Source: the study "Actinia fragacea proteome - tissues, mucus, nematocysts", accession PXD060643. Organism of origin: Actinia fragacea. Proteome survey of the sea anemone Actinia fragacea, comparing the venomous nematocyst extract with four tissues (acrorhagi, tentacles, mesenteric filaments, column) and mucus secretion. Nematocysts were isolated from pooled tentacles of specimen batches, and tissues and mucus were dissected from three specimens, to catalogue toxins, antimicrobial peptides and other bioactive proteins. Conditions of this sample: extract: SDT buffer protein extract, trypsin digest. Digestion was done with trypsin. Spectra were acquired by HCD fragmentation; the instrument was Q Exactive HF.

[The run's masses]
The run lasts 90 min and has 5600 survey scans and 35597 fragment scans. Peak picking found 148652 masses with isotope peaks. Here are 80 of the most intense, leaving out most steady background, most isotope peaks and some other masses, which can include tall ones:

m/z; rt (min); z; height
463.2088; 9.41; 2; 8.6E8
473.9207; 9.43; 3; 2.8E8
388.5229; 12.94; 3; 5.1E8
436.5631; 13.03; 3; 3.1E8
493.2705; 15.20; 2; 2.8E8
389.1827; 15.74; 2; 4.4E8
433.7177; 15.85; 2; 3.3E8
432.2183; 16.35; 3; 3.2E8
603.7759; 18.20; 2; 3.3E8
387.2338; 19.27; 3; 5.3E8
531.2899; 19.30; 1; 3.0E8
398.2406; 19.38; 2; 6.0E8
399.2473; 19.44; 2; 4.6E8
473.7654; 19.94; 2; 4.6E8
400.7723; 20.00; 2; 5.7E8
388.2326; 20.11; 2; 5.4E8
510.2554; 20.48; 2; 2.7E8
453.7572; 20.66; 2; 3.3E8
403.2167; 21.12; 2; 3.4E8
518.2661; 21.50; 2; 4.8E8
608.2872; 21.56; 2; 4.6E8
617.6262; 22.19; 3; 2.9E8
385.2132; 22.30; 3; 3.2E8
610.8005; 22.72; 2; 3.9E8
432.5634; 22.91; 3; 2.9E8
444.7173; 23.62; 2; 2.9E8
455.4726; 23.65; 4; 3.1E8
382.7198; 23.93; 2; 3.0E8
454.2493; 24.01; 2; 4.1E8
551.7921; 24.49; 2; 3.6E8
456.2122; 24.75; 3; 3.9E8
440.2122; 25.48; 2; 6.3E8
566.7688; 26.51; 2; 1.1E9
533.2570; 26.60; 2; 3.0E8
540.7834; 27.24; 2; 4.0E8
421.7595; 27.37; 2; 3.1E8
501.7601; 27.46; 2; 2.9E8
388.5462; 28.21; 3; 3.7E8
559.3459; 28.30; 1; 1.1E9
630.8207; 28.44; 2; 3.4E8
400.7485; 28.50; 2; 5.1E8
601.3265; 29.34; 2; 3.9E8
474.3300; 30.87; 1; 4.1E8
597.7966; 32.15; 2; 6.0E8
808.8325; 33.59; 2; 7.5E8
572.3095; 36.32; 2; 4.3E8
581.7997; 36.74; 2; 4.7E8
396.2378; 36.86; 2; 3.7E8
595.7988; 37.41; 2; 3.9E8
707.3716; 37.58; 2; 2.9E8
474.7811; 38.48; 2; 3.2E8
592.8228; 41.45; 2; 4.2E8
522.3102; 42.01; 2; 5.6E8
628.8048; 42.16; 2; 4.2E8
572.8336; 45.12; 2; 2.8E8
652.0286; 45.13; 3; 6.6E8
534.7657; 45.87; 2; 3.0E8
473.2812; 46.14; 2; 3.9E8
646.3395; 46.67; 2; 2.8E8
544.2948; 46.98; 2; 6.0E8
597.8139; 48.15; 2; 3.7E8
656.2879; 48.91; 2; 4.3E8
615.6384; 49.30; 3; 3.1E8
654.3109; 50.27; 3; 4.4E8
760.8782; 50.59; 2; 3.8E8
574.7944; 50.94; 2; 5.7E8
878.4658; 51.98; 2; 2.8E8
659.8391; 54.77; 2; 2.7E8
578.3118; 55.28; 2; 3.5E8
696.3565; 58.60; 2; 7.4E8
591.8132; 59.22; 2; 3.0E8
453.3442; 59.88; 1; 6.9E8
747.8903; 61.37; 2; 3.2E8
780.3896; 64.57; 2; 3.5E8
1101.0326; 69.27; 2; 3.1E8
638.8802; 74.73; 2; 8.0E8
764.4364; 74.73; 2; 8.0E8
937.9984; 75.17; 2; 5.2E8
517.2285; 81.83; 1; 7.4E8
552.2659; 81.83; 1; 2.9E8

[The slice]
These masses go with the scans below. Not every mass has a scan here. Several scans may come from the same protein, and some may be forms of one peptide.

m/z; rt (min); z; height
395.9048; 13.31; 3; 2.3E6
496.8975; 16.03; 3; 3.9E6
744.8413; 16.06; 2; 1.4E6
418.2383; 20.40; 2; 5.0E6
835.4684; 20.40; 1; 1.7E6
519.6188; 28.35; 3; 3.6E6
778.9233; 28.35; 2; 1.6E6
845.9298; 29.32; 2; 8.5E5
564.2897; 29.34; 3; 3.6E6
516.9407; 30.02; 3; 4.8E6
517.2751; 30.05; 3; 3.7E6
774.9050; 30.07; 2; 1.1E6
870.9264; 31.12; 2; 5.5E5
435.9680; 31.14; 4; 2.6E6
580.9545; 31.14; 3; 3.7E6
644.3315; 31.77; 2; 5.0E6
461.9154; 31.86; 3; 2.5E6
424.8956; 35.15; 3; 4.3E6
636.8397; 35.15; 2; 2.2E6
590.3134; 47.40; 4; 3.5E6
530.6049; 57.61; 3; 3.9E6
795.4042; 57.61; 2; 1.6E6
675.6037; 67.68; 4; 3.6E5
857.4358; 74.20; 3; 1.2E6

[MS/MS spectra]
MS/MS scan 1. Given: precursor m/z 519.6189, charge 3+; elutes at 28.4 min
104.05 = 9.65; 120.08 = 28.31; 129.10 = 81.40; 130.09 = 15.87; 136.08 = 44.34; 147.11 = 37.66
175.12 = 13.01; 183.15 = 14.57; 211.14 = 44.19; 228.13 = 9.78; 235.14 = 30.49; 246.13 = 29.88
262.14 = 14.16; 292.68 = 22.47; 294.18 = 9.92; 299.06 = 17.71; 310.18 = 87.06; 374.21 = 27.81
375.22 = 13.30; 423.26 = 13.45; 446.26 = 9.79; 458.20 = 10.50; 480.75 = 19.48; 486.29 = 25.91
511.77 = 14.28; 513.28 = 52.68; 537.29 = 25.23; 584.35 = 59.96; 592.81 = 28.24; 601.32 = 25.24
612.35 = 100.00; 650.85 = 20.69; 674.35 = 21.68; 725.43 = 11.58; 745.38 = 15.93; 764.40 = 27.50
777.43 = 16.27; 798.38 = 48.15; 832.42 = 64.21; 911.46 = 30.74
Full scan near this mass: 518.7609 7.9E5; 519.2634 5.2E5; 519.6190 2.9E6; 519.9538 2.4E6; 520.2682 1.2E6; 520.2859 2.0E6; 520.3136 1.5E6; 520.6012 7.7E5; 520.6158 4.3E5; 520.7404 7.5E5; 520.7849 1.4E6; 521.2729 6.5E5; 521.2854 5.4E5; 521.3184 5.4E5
Ion assignments: 129.10 is y1-H2O+, 130.09 is y1-NH3+, 147.11 is y1+, 262.14 is y2+, 375.22 is y3+, 446.26 is y4+, 513.28 is b4+, 584.35 is a5+, 612.35 is b5+, 674.35 is y6+, 725.43 is b6+, 745.38 is y7+, 832.42 is y8+
ID: LRENVLSANNALDK, 0.99

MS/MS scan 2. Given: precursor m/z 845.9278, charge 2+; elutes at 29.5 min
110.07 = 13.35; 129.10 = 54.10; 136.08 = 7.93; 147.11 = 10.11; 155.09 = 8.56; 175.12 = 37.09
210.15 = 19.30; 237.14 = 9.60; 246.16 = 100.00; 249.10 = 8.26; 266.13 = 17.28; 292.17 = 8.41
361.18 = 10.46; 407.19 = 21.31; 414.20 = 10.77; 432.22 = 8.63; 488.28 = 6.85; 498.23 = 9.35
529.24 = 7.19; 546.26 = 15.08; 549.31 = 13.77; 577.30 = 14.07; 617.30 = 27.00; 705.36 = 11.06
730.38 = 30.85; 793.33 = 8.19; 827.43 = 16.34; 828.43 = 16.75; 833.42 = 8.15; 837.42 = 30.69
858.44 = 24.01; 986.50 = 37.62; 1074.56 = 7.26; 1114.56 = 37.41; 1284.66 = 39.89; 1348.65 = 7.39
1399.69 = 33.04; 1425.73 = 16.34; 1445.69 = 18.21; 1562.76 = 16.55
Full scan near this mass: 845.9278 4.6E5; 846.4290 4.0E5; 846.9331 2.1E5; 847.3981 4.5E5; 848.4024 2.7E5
Ion assignments: 136.08 is immonium Y, 175.12 is y1+, 246.16 is y2+, 292.17 is b2+, 361.18 is y3+, 407.19 is b3+, 414.20 is internal-DGLQ, 432.22 is y4+, 529.24 is y5-NH3+, 546.26 is y5+, 549.31 is a5+, 577.30 is b5+, 617.30 is y6+, 705.36 is b6+, 730.38 is y7+, 833.42 is b7+, 837.42 is prec-NH3++, 858.44 is y8+, 986.50 is y9+, 1074.56 is b9+, 1114.56 is y10+, 1284.66 is y12+, 1399.69 is y13+, 1445.69 is b13+, 1562.76 is y14+
ID: KYDGLQQQLANADAR, 0.99

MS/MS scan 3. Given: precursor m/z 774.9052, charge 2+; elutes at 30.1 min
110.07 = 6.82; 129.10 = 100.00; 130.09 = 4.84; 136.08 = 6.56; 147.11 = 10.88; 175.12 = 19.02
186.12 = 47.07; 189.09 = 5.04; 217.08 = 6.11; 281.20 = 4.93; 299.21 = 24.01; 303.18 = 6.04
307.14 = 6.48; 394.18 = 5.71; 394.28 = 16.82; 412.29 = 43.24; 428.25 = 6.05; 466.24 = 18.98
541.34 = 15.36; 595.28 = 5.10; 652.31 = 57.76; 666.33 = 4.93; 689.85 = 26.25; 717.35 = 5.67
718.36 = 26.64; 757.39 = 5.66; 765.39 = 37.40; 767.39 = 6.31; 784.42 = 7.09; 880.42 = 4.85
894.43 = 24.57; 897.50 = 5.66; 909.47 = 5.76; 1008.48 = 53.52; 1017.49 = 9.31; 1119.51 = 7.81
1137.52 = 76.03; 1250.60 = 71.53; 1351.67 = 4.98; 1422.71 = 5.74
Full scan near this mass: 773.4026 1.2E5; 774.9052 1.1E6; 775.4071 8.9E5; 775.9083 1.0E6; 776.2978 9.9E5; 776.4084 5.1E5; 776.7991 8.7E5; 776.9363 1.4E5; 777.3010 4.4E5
Ion assignments: 136.08 is immonium Y, 175.12 is y1+, 186.12 is internal-GK, 281.20 is b3-H2O+, 299.21 is b3+, 303.18 is y2+, 394.28 is b4-H2O+, 412.29 is b4+, 428.25 is internal-GKLE, 466.24 is y3+, 541.34 is b5+, 595.28 is y4+, 652.31 is y5+, 689.85 is y11++, 718.36 is y12++, 765.39 is y6+, 767.39 is b7-NH3+, 784.42 is b7+, 894.43 is y7+, 897.50 is b8+, 1008.48 is y8+, 1119.51 is y9-H2O+, 1137.52 is y9+, 1250.60 is y10+
ID: IGKLENEIGEYQR, 0.99

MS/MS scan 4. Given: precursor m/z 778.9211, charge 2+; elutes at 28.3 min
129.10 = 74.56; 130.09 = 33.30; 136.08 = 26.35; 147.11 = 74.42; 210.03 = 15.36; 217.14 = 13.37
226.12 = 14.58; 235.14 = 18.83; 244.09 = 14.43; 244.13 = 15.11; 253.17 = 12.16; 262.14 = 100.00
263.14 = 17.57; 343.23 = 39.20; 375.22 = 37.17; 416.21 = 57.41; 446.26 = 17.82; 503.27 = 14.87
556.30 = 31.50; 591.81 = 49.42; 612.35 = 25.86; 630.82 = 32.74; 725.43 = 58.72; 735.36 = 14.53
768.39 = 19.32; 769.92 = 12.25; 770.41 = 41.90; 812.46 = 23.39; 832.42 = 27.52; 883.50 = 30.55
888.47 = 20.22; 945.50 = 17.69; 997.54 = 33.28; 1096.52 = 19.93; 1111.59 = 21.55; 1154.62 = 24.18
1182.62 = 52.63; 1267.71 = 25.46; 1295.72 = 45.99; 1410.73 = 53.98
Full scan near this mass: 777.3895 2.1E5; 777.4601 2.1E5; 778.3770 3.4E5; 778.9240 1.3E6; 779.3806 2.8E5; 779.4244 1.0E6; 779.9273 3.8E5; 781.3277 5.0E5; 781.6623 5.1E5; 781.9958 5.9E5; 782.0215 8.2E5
Same neutral mass as scan 1, at another charge and at about the same time. Shared peaks include that scan's b5+, b6+, y1+, y2+, y3+, y4+ and y8+.
Ion assignments: 129.10 is y1-H2O+, 130.09 is y1-NH3+, 147.11 is y1+, 244.09 is internal-EN, 244.13 is y2-H2O+, 253.17 is b2-NH3+, 262.14 is y2+, 375.22 is y3+, 446.26 is y4+, 556.30 is b10++, 591.81 is b11++, 612.35 is b5+, 725.43 is b6+, 769.92 is prec-H2O++, 770.41 is prec-NH3++, 812.46 is b7+, 832.42 is y8+, 883.50 is b8+, 945.50 is y9+, 997.54 is b9+, 1111.59 is b10+, 1154.62 is a11+, 1182.62 is b11+, 1267.71 is a12+, 1295.72 is b12+, 1410.73 is b13+
ID: LRENVLSANNALDK, 0.90

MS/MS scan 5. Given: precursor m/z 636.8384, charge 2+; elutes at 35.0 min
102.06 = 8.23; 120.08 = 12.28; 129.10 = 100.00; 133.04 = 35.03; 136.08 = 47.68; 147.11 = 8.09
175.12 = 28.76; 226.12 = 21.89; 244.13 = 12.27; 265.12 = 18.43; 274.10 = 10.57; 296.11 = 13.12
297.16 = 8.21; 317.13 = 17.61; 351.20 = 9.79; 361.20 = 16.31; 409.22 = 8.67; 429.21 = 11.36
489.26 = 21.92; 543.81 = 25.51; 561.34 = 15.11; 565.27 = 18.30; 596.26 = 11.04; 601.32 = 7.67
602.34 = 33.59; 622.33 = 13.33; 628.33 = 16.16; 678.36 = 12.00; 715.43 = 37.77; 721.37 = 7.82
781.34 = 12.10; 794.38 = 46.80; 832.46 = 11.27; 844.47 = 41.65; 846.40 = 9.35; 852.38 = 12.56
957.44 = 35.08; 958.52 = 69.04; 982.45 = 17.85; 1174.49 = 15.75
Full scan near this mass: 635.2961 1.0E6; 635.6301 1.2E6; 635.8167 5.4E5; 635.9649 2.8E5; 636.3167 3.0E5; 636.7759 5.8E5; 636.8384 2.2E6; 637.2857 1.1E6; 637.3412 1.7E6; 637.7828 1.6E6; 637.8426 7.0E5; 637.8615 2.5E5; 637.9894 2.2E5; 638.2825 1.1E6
Ion assignments: 102.06 is immonium E, 175.12 is y1+, 297.16 is b3-H2O+, 361.20 is y2+, 429.21 is b4+, 489.26 is y3+, 543.81 is y8++, 601.32 is y9++, 602.34 is y4+, 628.33 is prec-NH3++, 715.43 is y5+, 844.47 is y6+, 958.52 is y7+
ID: ADKNELLQWR, 0.99

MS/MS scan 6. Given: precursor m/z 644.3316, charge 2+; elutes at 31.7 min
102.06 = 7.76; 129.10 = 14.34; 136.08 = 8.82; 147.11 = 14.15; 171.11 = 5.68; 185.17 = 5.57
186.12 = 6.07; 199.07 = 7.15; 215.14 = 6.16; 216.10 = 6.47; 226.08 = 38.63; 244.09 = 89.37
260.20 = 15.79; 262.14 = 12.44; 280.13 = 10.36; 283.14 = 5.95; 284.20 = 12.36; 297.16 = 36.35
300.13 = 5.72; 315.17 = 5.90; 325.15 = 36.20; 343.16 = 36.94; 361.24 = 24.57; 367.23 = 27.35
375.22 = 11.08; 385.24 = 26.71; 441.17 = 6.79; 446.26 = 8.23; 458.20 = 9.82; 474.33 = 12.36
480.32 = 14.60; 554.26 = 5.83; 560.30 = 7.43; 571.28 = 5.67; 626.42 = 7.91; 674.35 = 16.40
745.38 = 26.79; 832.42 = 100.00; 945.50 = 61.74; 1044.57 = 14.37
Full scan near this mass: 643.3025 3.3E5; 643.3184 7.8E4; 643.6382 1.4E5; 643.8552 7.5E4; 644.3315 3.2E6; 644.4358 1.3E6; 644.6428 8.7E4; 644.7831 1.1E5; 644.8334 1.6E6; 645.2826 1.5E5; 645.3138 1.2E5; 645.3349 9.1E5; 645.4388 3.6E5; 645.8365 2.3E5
Compared with scan 4, the neutral mass is about 269.18 Da lighter. Recurring here: scan 4's y1+, y2+, y3+, y4+, y8+ and y9+. Moved by the same mass: that scan's b5+ to 343.16 (b3+ here).
Ion assignments: 102.06 is a1+, 129.10 is y1-H2O+, 147.11 is y1+, 216.10 is a2+, 226.08 is b2-H2O+, 244.09 is b2+, 262.14 is y2+, 300.13 is internal-ANN, 315.17 is a3+, 325.15 is b3-H2O+, 343.16 is b3+, 375.22 is y3+, 446.26 is y4+, 560.30 is y5+, 674.35 is y6+, 745.38 is y7+, 832.42 is y8+, 945.50 is y9+, 1044.57 is y10+
ID: ENVLSANNALDK, 0.99

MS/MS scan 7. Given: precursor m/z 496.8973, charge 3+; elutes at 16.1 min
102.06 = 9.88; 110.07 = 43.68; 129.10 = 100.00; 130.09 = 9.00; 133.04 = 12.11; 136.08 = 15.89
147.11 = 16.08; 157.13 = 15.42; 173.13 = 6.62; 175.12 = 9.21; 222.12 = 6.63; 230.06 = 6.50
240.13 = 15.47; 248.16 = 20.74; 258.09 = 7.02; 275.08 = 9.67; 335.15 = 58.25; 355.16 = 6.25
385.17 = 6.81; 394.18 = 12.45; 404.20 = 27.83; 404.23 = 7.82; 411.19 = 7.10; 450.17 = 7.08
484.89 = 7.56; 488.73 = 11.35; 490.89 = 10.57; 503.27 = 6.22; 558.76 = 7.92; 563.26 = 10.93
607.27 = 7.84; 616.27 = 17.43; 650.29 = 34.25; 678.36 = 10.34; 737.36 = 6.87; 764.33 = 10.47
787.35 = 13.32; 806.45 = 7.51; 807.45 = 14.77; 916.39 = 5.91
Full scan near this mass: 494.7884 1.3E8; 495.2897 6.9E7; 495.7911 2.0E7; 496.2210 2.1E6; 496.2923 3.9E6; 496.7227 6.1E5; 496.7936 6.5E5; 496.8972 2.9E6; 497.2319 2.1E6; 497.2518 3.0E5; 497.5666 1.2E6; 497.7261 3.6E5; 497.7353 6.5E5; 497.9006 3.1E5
Ion assignments: 102.06 is a1+, 110.07 is immonium H, 133.04 is immonium C(cam), 175.12 is y1+, 240.13 is b2-H2O+, 335.15 is y2+, 355.16 is b3-H2O+, 385.17 is y6-H2O++, 394.18 is y6++, 411.19 is b7-H2O++, 450.17 is y3+, 490.89 is prec-H2O+++, 558.76 is y9++, 563.26 is y4+, 607.27 is y10-H2O++, 616.27 is y10++, 650.29 is y5+, 787.35 is y6+, 916.39 is y7+
ID: EKDSLEHSLDC(+57.02)R, 0.99

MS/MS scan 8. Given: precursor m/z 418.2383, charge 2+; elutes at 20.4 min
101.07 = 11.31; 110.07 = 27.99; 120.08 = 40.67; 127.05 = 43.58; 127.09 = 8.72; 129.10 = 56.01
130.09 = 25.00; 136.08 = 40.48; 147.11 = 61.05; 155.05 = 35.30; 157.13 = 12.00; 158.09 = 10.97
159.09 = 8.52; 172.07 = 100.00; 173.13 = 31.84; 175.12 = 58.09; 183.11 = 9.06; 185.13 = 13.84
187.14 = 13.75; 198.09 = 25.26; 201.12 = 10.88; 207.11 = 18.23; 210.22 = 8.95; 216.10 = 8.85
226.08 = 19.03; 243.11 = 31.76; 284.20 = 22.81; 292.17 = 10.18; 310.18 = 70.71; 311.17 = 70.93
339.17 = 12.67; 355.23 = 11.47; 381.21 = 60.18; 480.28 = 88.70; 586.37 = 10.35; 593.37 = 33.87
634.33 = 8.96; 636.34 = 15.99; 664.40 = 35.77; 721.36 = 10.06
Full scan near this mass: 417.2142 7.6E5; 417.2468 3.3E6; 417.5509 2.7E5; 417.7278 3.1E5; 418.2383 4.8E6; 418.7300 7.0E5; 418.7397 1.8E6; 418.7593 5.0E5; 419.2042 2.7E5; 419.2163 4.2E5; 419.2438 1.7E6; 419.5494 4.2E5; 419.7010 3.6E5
Ion assignments: 129.10 is y1-H2O+, 130.09 is y1-NH3+, 136.08 is immonium Y, 147.11 is y1+, 155.05 is b2-NH3+, 157.13 is internal-AL-CO, 172.07 is b2+, 185.13 is internal-AL, 226.08 is b3-NH3+, 243.11 is b3+, 284.20 is internal-ALV, 292.17 is y2-H2O+, 310.18 is y2+, 339.17 is b4-NH3+, 355.23 is internal-ALVA, 381.21 is y3+, 480.28 is y4+, 593.37 is y5+, 664.40 is y6+
ID: GNALVAYK, 0.99

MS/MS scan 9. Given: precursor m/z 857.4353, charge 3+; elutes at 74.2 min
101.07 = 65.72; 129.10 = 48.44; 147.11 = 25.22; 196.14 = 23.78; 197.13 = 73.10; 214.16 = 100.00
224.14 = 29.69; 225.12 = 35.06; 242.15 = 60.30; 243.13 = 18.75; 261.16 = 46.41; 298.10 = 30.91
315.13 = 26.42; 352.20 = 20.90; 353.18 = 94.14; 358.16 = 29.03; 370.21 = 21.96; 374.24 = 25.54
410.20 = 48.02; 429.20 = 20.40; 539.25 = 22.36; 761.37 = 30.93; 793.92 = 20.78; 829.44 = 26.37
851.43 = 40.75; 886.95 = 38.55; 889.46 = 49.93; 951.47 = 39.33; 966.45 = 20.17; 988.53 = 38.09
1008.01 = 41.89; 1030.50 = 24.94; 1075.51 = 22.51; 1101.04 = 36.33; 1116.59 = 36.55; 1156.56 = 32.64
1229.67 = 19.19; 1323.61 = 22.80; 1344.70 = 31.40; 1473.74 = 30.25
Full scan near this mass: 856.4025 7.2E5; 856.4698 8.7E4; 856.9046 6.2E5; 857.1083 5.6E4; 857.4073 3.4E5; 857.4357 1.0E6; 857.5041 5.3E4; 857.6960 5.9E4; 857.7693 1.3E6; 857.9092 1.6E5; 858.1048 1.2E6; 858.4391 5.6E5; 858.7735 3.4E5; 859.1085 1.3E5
Ion assignments: 101.07 is a1+, 129.10 is y1-H2O+, 147.11 is y1+, 214.16 is a2+, 224.14 is b2-H2O+, 225.12 is b2-NH3+, 242.15 is b2+, 243.13 is internal-EL, 261.16 is y2+, 315.13 is internal-QGE, 352.20 is b3-H2O+, 353.18 is b3-NH3+, 358.16 is internal-LED, 370.21 is b3+, 374.24 is y3+, 410.20 is b4-NH3+, 429.20 is internal-GELE, 539.25 is b5-NH3+, 761.37 is y6+, 793.92 is y13++, 829.44 is y14++, 851.43 is prec-H2O+++, 886.95 is y15++, 889.46 is y7+, 951.47 is y16++, 966.45 is b9-H2O+, 988.53 is y8+, 1008.01 is y17++, 1101.04 is y19++, 1116.59 is y9+, 1156.56 is y20-NH3++, 1229.67 is y10+, 1323.61 is b12-H2O+, 1344.70 is y11+, 1473.74 is y12+
ID: QLQGELEDALEDIQVKEEELNK, 0.99

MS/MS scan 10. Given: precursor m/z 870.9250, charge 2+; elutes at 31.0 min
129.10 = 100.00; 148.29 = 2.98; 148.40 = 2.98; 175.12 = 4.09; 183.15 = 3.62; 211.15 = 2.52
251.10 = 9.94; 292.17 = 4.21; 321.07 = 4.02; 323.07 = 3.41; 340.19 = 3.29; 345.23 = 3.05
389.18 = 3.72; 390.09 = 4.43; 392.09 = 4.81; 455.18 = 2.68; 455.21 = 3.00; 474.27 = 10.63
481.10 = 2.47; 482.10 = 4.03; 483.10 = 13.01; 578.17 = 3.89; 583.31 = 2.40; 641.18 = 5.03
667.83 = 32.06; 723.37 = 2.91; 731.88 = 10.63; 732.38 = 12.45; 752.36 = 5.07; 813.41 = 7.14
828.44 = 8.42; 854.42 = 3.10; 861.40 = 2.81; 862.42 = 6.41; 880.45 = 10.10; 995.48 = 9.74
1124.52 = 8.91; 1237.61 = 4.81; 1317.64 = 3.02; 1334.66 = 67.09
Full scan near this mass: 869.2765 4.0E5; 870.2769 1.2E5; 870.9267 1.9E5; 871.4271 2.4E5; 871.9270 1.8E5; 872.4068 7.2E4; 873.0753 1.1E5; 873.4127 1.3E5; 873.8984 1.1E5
Ion assignments: 175.12 is y1+, 183.15 is internal-PL-CO, 211.15 is internal-PL, 251.10 is a2+, 292.17 is internal-YK, 340.19 is internal-PLE, 345.23 is y3+, 389.18 is b3-H2O+, 455.21 is internal-PLED, 474.27 is y4+, 583.31 is internal-PLEDK, 667.83 is y11++, 723.37 is y12-NH3++, 731.88 is y12++, 732.38 is y12++ 13C, 752.36 is y6+, 813.41 is y13++, 861.40 is b7+, 862.42 is prec-NH3++, 880.45 is y7+, 995.48 is y8+, 1124.52 is y9+, 1237.61 is y10+, 1317.64 is y11-NH3+, 1334.66 is y11+
ID: DYKPLEDKYDEAVR, 0.99

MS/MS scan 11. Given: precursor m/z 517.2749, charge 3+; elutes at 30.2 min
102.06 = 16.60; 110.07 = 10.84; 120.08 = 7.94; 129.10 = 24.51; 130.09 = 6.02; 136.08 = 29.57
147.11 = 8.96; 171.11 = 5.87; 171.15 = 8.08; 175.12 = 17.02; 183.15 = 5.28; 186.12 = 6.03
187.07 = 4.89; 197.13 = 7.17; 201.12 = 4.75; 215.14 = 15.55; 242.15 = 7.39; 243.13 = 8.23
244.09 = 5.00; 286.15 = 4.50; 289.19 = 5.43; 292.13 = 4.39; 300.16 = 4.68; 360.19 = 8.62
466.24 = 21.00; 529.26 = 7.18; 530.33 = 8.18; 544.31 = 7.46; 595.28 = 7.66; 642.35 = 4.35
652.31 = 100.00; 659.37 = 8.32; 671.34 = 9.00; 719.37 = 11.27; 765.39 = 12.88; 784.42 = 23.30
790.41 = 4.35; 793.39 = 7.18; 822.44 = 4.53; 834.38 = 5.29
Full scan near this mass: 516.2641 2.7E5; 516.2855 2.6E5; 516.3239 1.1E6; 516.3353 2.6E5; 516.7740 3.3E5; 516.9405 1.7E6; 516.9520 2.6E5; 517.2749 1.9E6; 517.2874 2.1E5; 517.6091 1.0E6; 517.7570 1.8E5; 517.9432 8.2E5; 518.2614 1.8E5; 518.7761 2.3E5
Ion assignments: 102.06 is immonium E, 136.08 is immonium Y, 171.11 is b2+, 175.12 is y1+, 186.12 is internal-GK, 187.07 is internal-GE, 215.14 is internal-LE-CO, 243.13 is internal-LE, 244.09 is internal-EN, 286.15 is y2-NH3+, 292.13 is internal-YQ, 300.16 is internal-EIG, 466.24 is y3+, 595.28 is y4+, 652.31 is y5+, 765.39 is y6+, 784.42 is b7+
ID: IGKLENEIGEYQR at M+1, 0.99

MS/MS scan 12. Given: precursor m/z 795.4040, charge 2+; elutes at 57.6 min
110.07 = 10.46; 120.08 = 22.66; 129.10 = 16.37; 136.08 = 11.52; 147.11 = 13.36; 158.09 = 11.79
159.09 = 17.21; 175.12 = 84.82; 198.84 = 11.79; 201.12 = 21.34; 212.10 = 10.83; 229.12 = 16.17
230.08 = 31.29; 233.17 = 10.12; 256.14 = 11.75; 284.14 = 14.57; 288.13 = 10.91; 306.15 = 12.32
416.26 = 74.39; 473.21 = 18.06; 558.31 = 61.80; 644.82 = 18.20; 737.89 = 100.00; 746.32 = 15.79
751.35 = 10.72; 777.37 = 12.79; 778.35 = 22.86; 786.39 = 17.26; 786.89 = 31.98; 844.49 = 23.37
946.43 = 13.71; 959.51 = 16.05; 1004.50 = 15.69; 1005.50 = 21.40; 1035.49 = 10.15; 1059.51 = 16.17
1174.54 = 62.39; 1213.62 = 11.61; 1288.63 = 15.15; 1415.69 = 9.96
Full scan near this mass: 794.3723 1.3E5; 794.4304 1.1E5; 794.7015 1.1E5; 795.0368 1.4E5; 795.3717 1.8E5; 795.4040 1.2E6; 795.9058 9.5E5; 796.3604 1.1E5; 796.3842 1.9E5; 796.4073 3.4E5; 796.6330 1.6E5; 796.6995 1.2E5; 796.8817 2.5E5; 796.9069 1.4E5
Ion assignments: 158.09 is y1-NH3+, 175.12 is y1+, 201.12 is a2+, 229.12 is b2+, 416.26 is y3+, 558.31 is y9++, 737.89 is y12++, 746.32 is b6+, 786.39 is prec-H2O++, 786.89 is prec-NH3++, 844.49 is y7+, 946.43 is b8+, 959.51 is y8+, 1059.51 is b9+, 1174.54 is b10+, 1213.62 is y10-NH3+, 1415.69 is b12+
ID: DLMDRDSIIDQLR, 0.99

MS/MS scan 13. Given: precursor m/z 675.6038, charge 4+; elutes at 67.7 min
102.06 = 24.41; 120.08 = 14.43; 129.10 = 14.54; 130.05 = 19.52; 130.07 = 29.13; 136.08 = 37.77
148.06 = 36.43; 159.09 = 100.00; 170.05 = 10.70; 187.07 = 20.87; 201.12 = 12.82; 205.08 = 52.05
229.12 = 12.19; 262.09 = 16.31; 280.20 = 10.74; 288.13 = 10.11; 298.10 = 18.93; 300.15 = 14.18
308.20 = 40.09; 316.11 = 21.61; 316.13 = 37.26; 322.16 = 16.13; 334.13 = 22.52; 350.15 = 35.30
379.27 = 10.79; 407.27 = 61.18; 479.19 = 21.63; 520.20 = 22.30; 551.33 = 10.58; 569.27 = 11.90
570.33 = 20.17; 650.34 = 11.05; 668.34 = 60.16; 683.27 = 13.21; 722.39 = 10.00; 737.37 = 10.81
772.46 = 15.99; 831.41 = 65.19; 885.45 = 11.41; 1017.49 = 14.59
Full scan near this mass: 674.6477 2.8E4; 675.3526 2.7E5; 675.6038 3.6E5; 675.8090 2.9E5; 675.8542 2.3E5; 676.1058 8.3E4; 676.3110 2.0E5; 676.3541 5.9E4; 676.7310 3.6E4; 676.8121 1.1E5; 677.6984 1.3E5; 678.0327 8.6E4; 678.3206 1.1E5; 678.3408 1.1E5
Ion assignments: 102.06 is immonium E, 129.10 is y1-H2O+, 737.37 is y12++
ID: KQLQGELEDALEDIQVKEEELNK at M+1, 0.25; alternatively another sequence or form, 0.75

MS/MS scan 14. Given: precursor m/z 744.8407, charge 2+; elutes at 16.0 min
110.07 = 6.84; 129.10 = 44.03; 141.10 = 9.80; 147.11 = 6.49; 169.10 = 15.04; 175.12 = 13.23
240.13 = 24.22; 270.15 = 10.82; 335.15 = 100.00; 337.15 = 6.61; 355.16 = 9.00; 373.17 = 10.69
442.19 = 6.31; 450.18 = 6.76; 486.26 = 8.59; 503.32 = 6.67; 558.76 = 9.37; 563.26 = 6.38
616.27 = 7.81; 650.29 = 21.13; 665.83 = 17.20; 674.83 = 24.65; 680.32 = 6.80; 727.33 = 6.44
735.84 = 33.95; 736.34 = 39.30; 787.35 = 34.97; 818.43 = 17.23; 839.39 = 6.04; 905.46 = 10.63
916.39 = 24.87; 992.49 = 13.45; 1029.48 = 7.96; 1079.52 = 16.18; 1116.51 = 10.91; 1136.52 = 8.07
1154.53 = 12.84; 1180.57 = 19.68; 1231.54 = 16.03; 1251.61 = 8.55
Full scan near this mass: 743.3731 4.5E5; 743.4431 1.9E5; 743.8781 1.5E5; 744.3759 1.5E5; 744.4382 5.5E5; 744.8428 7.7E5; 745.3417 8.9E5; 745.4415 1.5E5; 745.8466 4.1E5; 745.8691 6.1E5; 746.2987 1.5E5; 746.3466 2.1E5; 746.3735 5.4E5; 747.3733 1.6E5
Same neutral mass as scan 7, in a different charge state and at about the same time. Recurring here: scan 7's y2+, y3+, y4+, y5+, y6+, y7+, y9++ and y10++.
Ion assignments: 110.07 is immonium H, 175.12 is y1+, 240.13 is b2-H2O+, 335.15 is y2+, 355.16 is b3-H2O+, 373.17 is b3+, 442.19 is b4-H2O+, 450.18 is y3+, 558.76 is y9++, 563.26 is y4+, 616.27 is y10++, 650.29 is y5+, 680.32 is y11++, 735.84 is prec-H2O++, 736.34 is prec-H2O++ 13C, 787.35 is y6+, 839.39 is b7+, 916.39 is y7+, 1029.48 is y8+, 1116.51 is y9+, 1136.52 is b10-H2O+, 1154.53 is b10+, 1231.54 is y10+
ID: EKDSLEHSLDC(+57.02)R, 0.99

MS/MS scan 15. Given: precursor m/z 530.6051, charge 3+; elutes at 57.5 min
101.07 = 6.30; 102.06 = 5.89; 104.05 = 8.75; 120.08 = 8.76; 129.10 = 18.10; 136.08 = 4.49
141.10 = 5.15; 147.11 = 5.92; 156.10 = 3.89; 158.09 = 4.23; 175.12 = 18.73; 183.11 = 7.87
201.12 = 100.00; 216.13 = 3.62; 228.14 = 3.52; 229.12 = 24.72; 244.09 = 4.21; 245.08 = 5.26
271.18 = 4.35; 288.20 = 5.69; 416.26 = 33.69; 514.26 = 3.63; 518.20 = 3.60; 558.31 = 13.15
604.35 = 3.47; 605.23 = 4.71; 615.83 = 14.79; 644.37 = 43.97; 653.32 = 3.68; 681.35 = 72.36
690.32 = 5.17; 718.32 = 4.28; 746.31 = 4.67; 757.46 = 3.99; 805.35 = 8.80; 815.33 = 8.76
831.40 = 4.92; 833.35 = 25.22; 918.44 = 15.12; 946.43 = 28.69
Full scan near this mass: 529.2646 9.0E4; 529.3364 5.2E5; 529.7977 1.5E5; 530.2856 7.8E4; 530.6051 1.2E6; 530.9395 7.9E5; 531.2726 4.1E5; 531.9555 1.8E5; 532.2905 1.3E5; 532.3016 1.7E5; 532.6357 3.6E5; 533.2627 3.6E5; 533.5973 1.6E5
Same neutral mass as scan 12, at another charge and at about the same time. Recurring here: that scan's b2+, b6+, b8+, y1+, y3+ and y9++.
Ion assignments: 101.07 is immonium Q, 104.05 is immonium M, 158.09 is y1-NH3+, 175.12 is y1+, 201.12 is a2+, 229.12 is b2+, 244.09 is internal-DQ, 271.18 is y2-NH3+, 288.20 is y2+, 416.26 is y3+, 514.26 is y4-NH3+, 518.20 is internal-MDRD, 558.31 is y9++, 615.83 is y10++, 644.37 is y5+, 681.35 is y11++, 718.32 is a6+, 746.31 is b6+, 757.46 is y6+, 805.35 is a7+, 833.35 is b7+, 918.44 is a8+, 946.43 is b8+
ID: DLMDRDSIIDQLR, 0.99

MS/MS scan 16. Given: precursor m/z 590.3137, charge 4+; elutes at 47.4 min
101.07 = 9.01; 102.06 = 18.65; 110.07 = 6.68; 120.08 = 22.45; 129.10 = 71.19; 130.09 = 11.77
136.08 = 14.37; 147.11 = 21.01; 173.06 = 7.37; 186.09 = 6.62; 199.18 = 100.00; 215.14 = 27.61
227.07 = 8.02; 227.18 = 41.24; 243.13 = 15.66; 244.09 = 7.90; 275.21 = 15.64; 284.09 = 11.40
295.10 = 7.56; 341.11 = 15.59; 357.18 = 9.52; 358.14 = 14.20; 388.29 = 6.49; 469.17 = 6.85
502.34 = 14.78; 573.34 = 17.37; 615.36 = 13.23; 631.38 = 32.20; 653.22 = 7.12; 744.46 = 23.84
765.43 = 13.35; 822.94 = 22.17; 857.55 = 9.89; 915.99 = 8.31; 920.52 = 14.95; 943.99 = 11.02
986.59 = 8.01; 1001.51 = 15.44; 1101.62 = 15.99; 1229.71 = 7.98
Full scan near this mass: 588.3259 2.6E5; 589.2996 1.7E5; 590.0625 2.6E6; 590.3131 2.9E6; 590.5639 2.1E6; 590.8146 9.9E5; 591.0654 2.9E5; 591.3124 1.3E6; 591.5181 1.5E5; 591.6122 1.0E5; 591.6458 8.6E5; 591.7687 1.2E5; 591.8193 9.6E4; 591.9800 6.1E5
Ion assignments: 101.07 is immonium Q, 102.06 is immonium E, 129.10 is y1-H2O+, 130.09 is y1-NH3+, 147.11 is y1+, 173.06 is internal-N(+0.98)G, 186.09 is internal-GQ, 199.18 is a2+, 215.14 is internal-LE-CO, 227.18 is b2+, 243.13 is internal-LE, 244.09 is internal-QD, 275.21 is y2+, 357.18 is internal-IEN, 358.14 is internal-N(+0.98)GGQ, 388.29 is y3+, 502.34 is y4+, 615.36 is y10++, 631.38 is y5+, 744.46 is y6+, 765.43 is y13++, 822.94 is y14++, 857.55 is y7+, 943.99 is y17++, 986.59 is y8+, 1001.51 is y18++, 1101.62 is y9+, 1229.71 is y10+
ID: ILEN(+0.98)GGQDSNVKDELIENLKK at M+1, 0.90

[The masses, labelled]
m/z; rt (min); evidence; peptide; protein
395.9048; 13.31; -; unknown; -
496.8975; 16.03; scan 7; EKDSLEHSLDC(+57.02)R; Major antigen-like (A0A6P8IMP2)
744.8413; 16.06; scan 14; EKDSLEHSLDC(+57.02)R; Major antigen-like (A0A6P8IMP2)
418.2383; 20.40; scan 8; GNALVAYK; Major antigen-like (A0A6P8IMP2)
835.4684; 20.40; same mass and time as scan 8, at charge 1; GNALVAYK; Major antigen-like (A0A6P8IMP2)
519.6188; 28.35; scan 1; LRENVLSANNALDK; Major antigen-like (A0A6P8IMP2)
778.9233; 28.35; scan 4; LRENVLSANNALDK; Major antigen-like (A0A6P8IMP2)
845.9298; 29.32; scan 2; KYDGLQQQLANADAR; Major antigen-like (A0A6P8IMP2)
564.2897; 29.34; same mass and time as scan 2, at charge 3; KYDGLQQQLANADAR; Major antigen-like (A0A6P8IMP2)
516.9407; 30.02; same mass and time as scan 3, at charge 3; IGKLENEIGEYQR; Major antigen-like (A0A6P8IMP2)
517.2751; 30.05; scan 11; IGKLENEIGEYQR at M+1; Major antigen-like (A0A6P8IMP2)
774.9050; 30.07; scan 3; IGKLENEIGEYQR; Major antigen-like (A0A6P8IMP2)
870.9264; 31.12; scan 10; DYKPLEDKYDEAVR; Major antigen-like (A0A6P8IMP2)
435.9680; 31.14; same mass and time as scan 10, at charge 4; DYKPLEDKYDEAVR; Major antigen-like (A0A6P8IMP2)
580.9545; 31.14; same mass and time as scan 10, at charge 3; DYKPLEDKYDEAVR; Major antigen-like (A0A6P8IMP2)
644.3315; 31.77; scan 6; ENVLSANNALDK; Major antigen-like (A0A6P8IMP2)
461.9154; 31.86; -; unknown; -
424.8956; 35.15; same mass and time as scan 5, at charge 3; ADKNELLQWR; Major antigen-like (A0A6P8IMP2)
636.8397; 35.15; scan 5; ADKNELLQWR; Major antigen-like (A0A6P8IMP2)
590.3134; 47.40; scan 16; ILEN(+0.98)GGQDSNVKDELIENLKK at M+1; Major antigen-like (A0A6P8IMP2)
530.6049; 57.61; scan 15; DLMDRDSIIDQLR; Major antigen-like (A0A6P8IMP2)
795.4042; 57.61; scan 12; DLMDRDSIIDQLR; Major antigen-like (A0A6P8IMP2)
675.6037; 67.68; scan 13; KQLQGELEDALEDIQVKEEELNK at M+1 (only a guess); Major antigen-like (A0A6P8IMP2), if the peptide is right
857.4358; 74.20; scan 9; QLQGELEDALEDIQVKEEELNK; Major antigen-like (A0A6P8IMP2)

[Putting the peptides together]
- Scans 1, 2, 3, 4, 5, 6, 7, 8, 9, 10, 11, 12, 14, 15 and 16: 11 peptides of Major antigen-like (LOC116302483, A0A6P8IMP2, Actinia tenebrosa). These scans cover residues 1644-1657, 1689-1710, 1721-1741, 1753-1766, 1868-1880, 1929-1936, 2036-2050, 2092-2116 and 2136-2145 of its 3012 residues. Scan 13 may belong here too.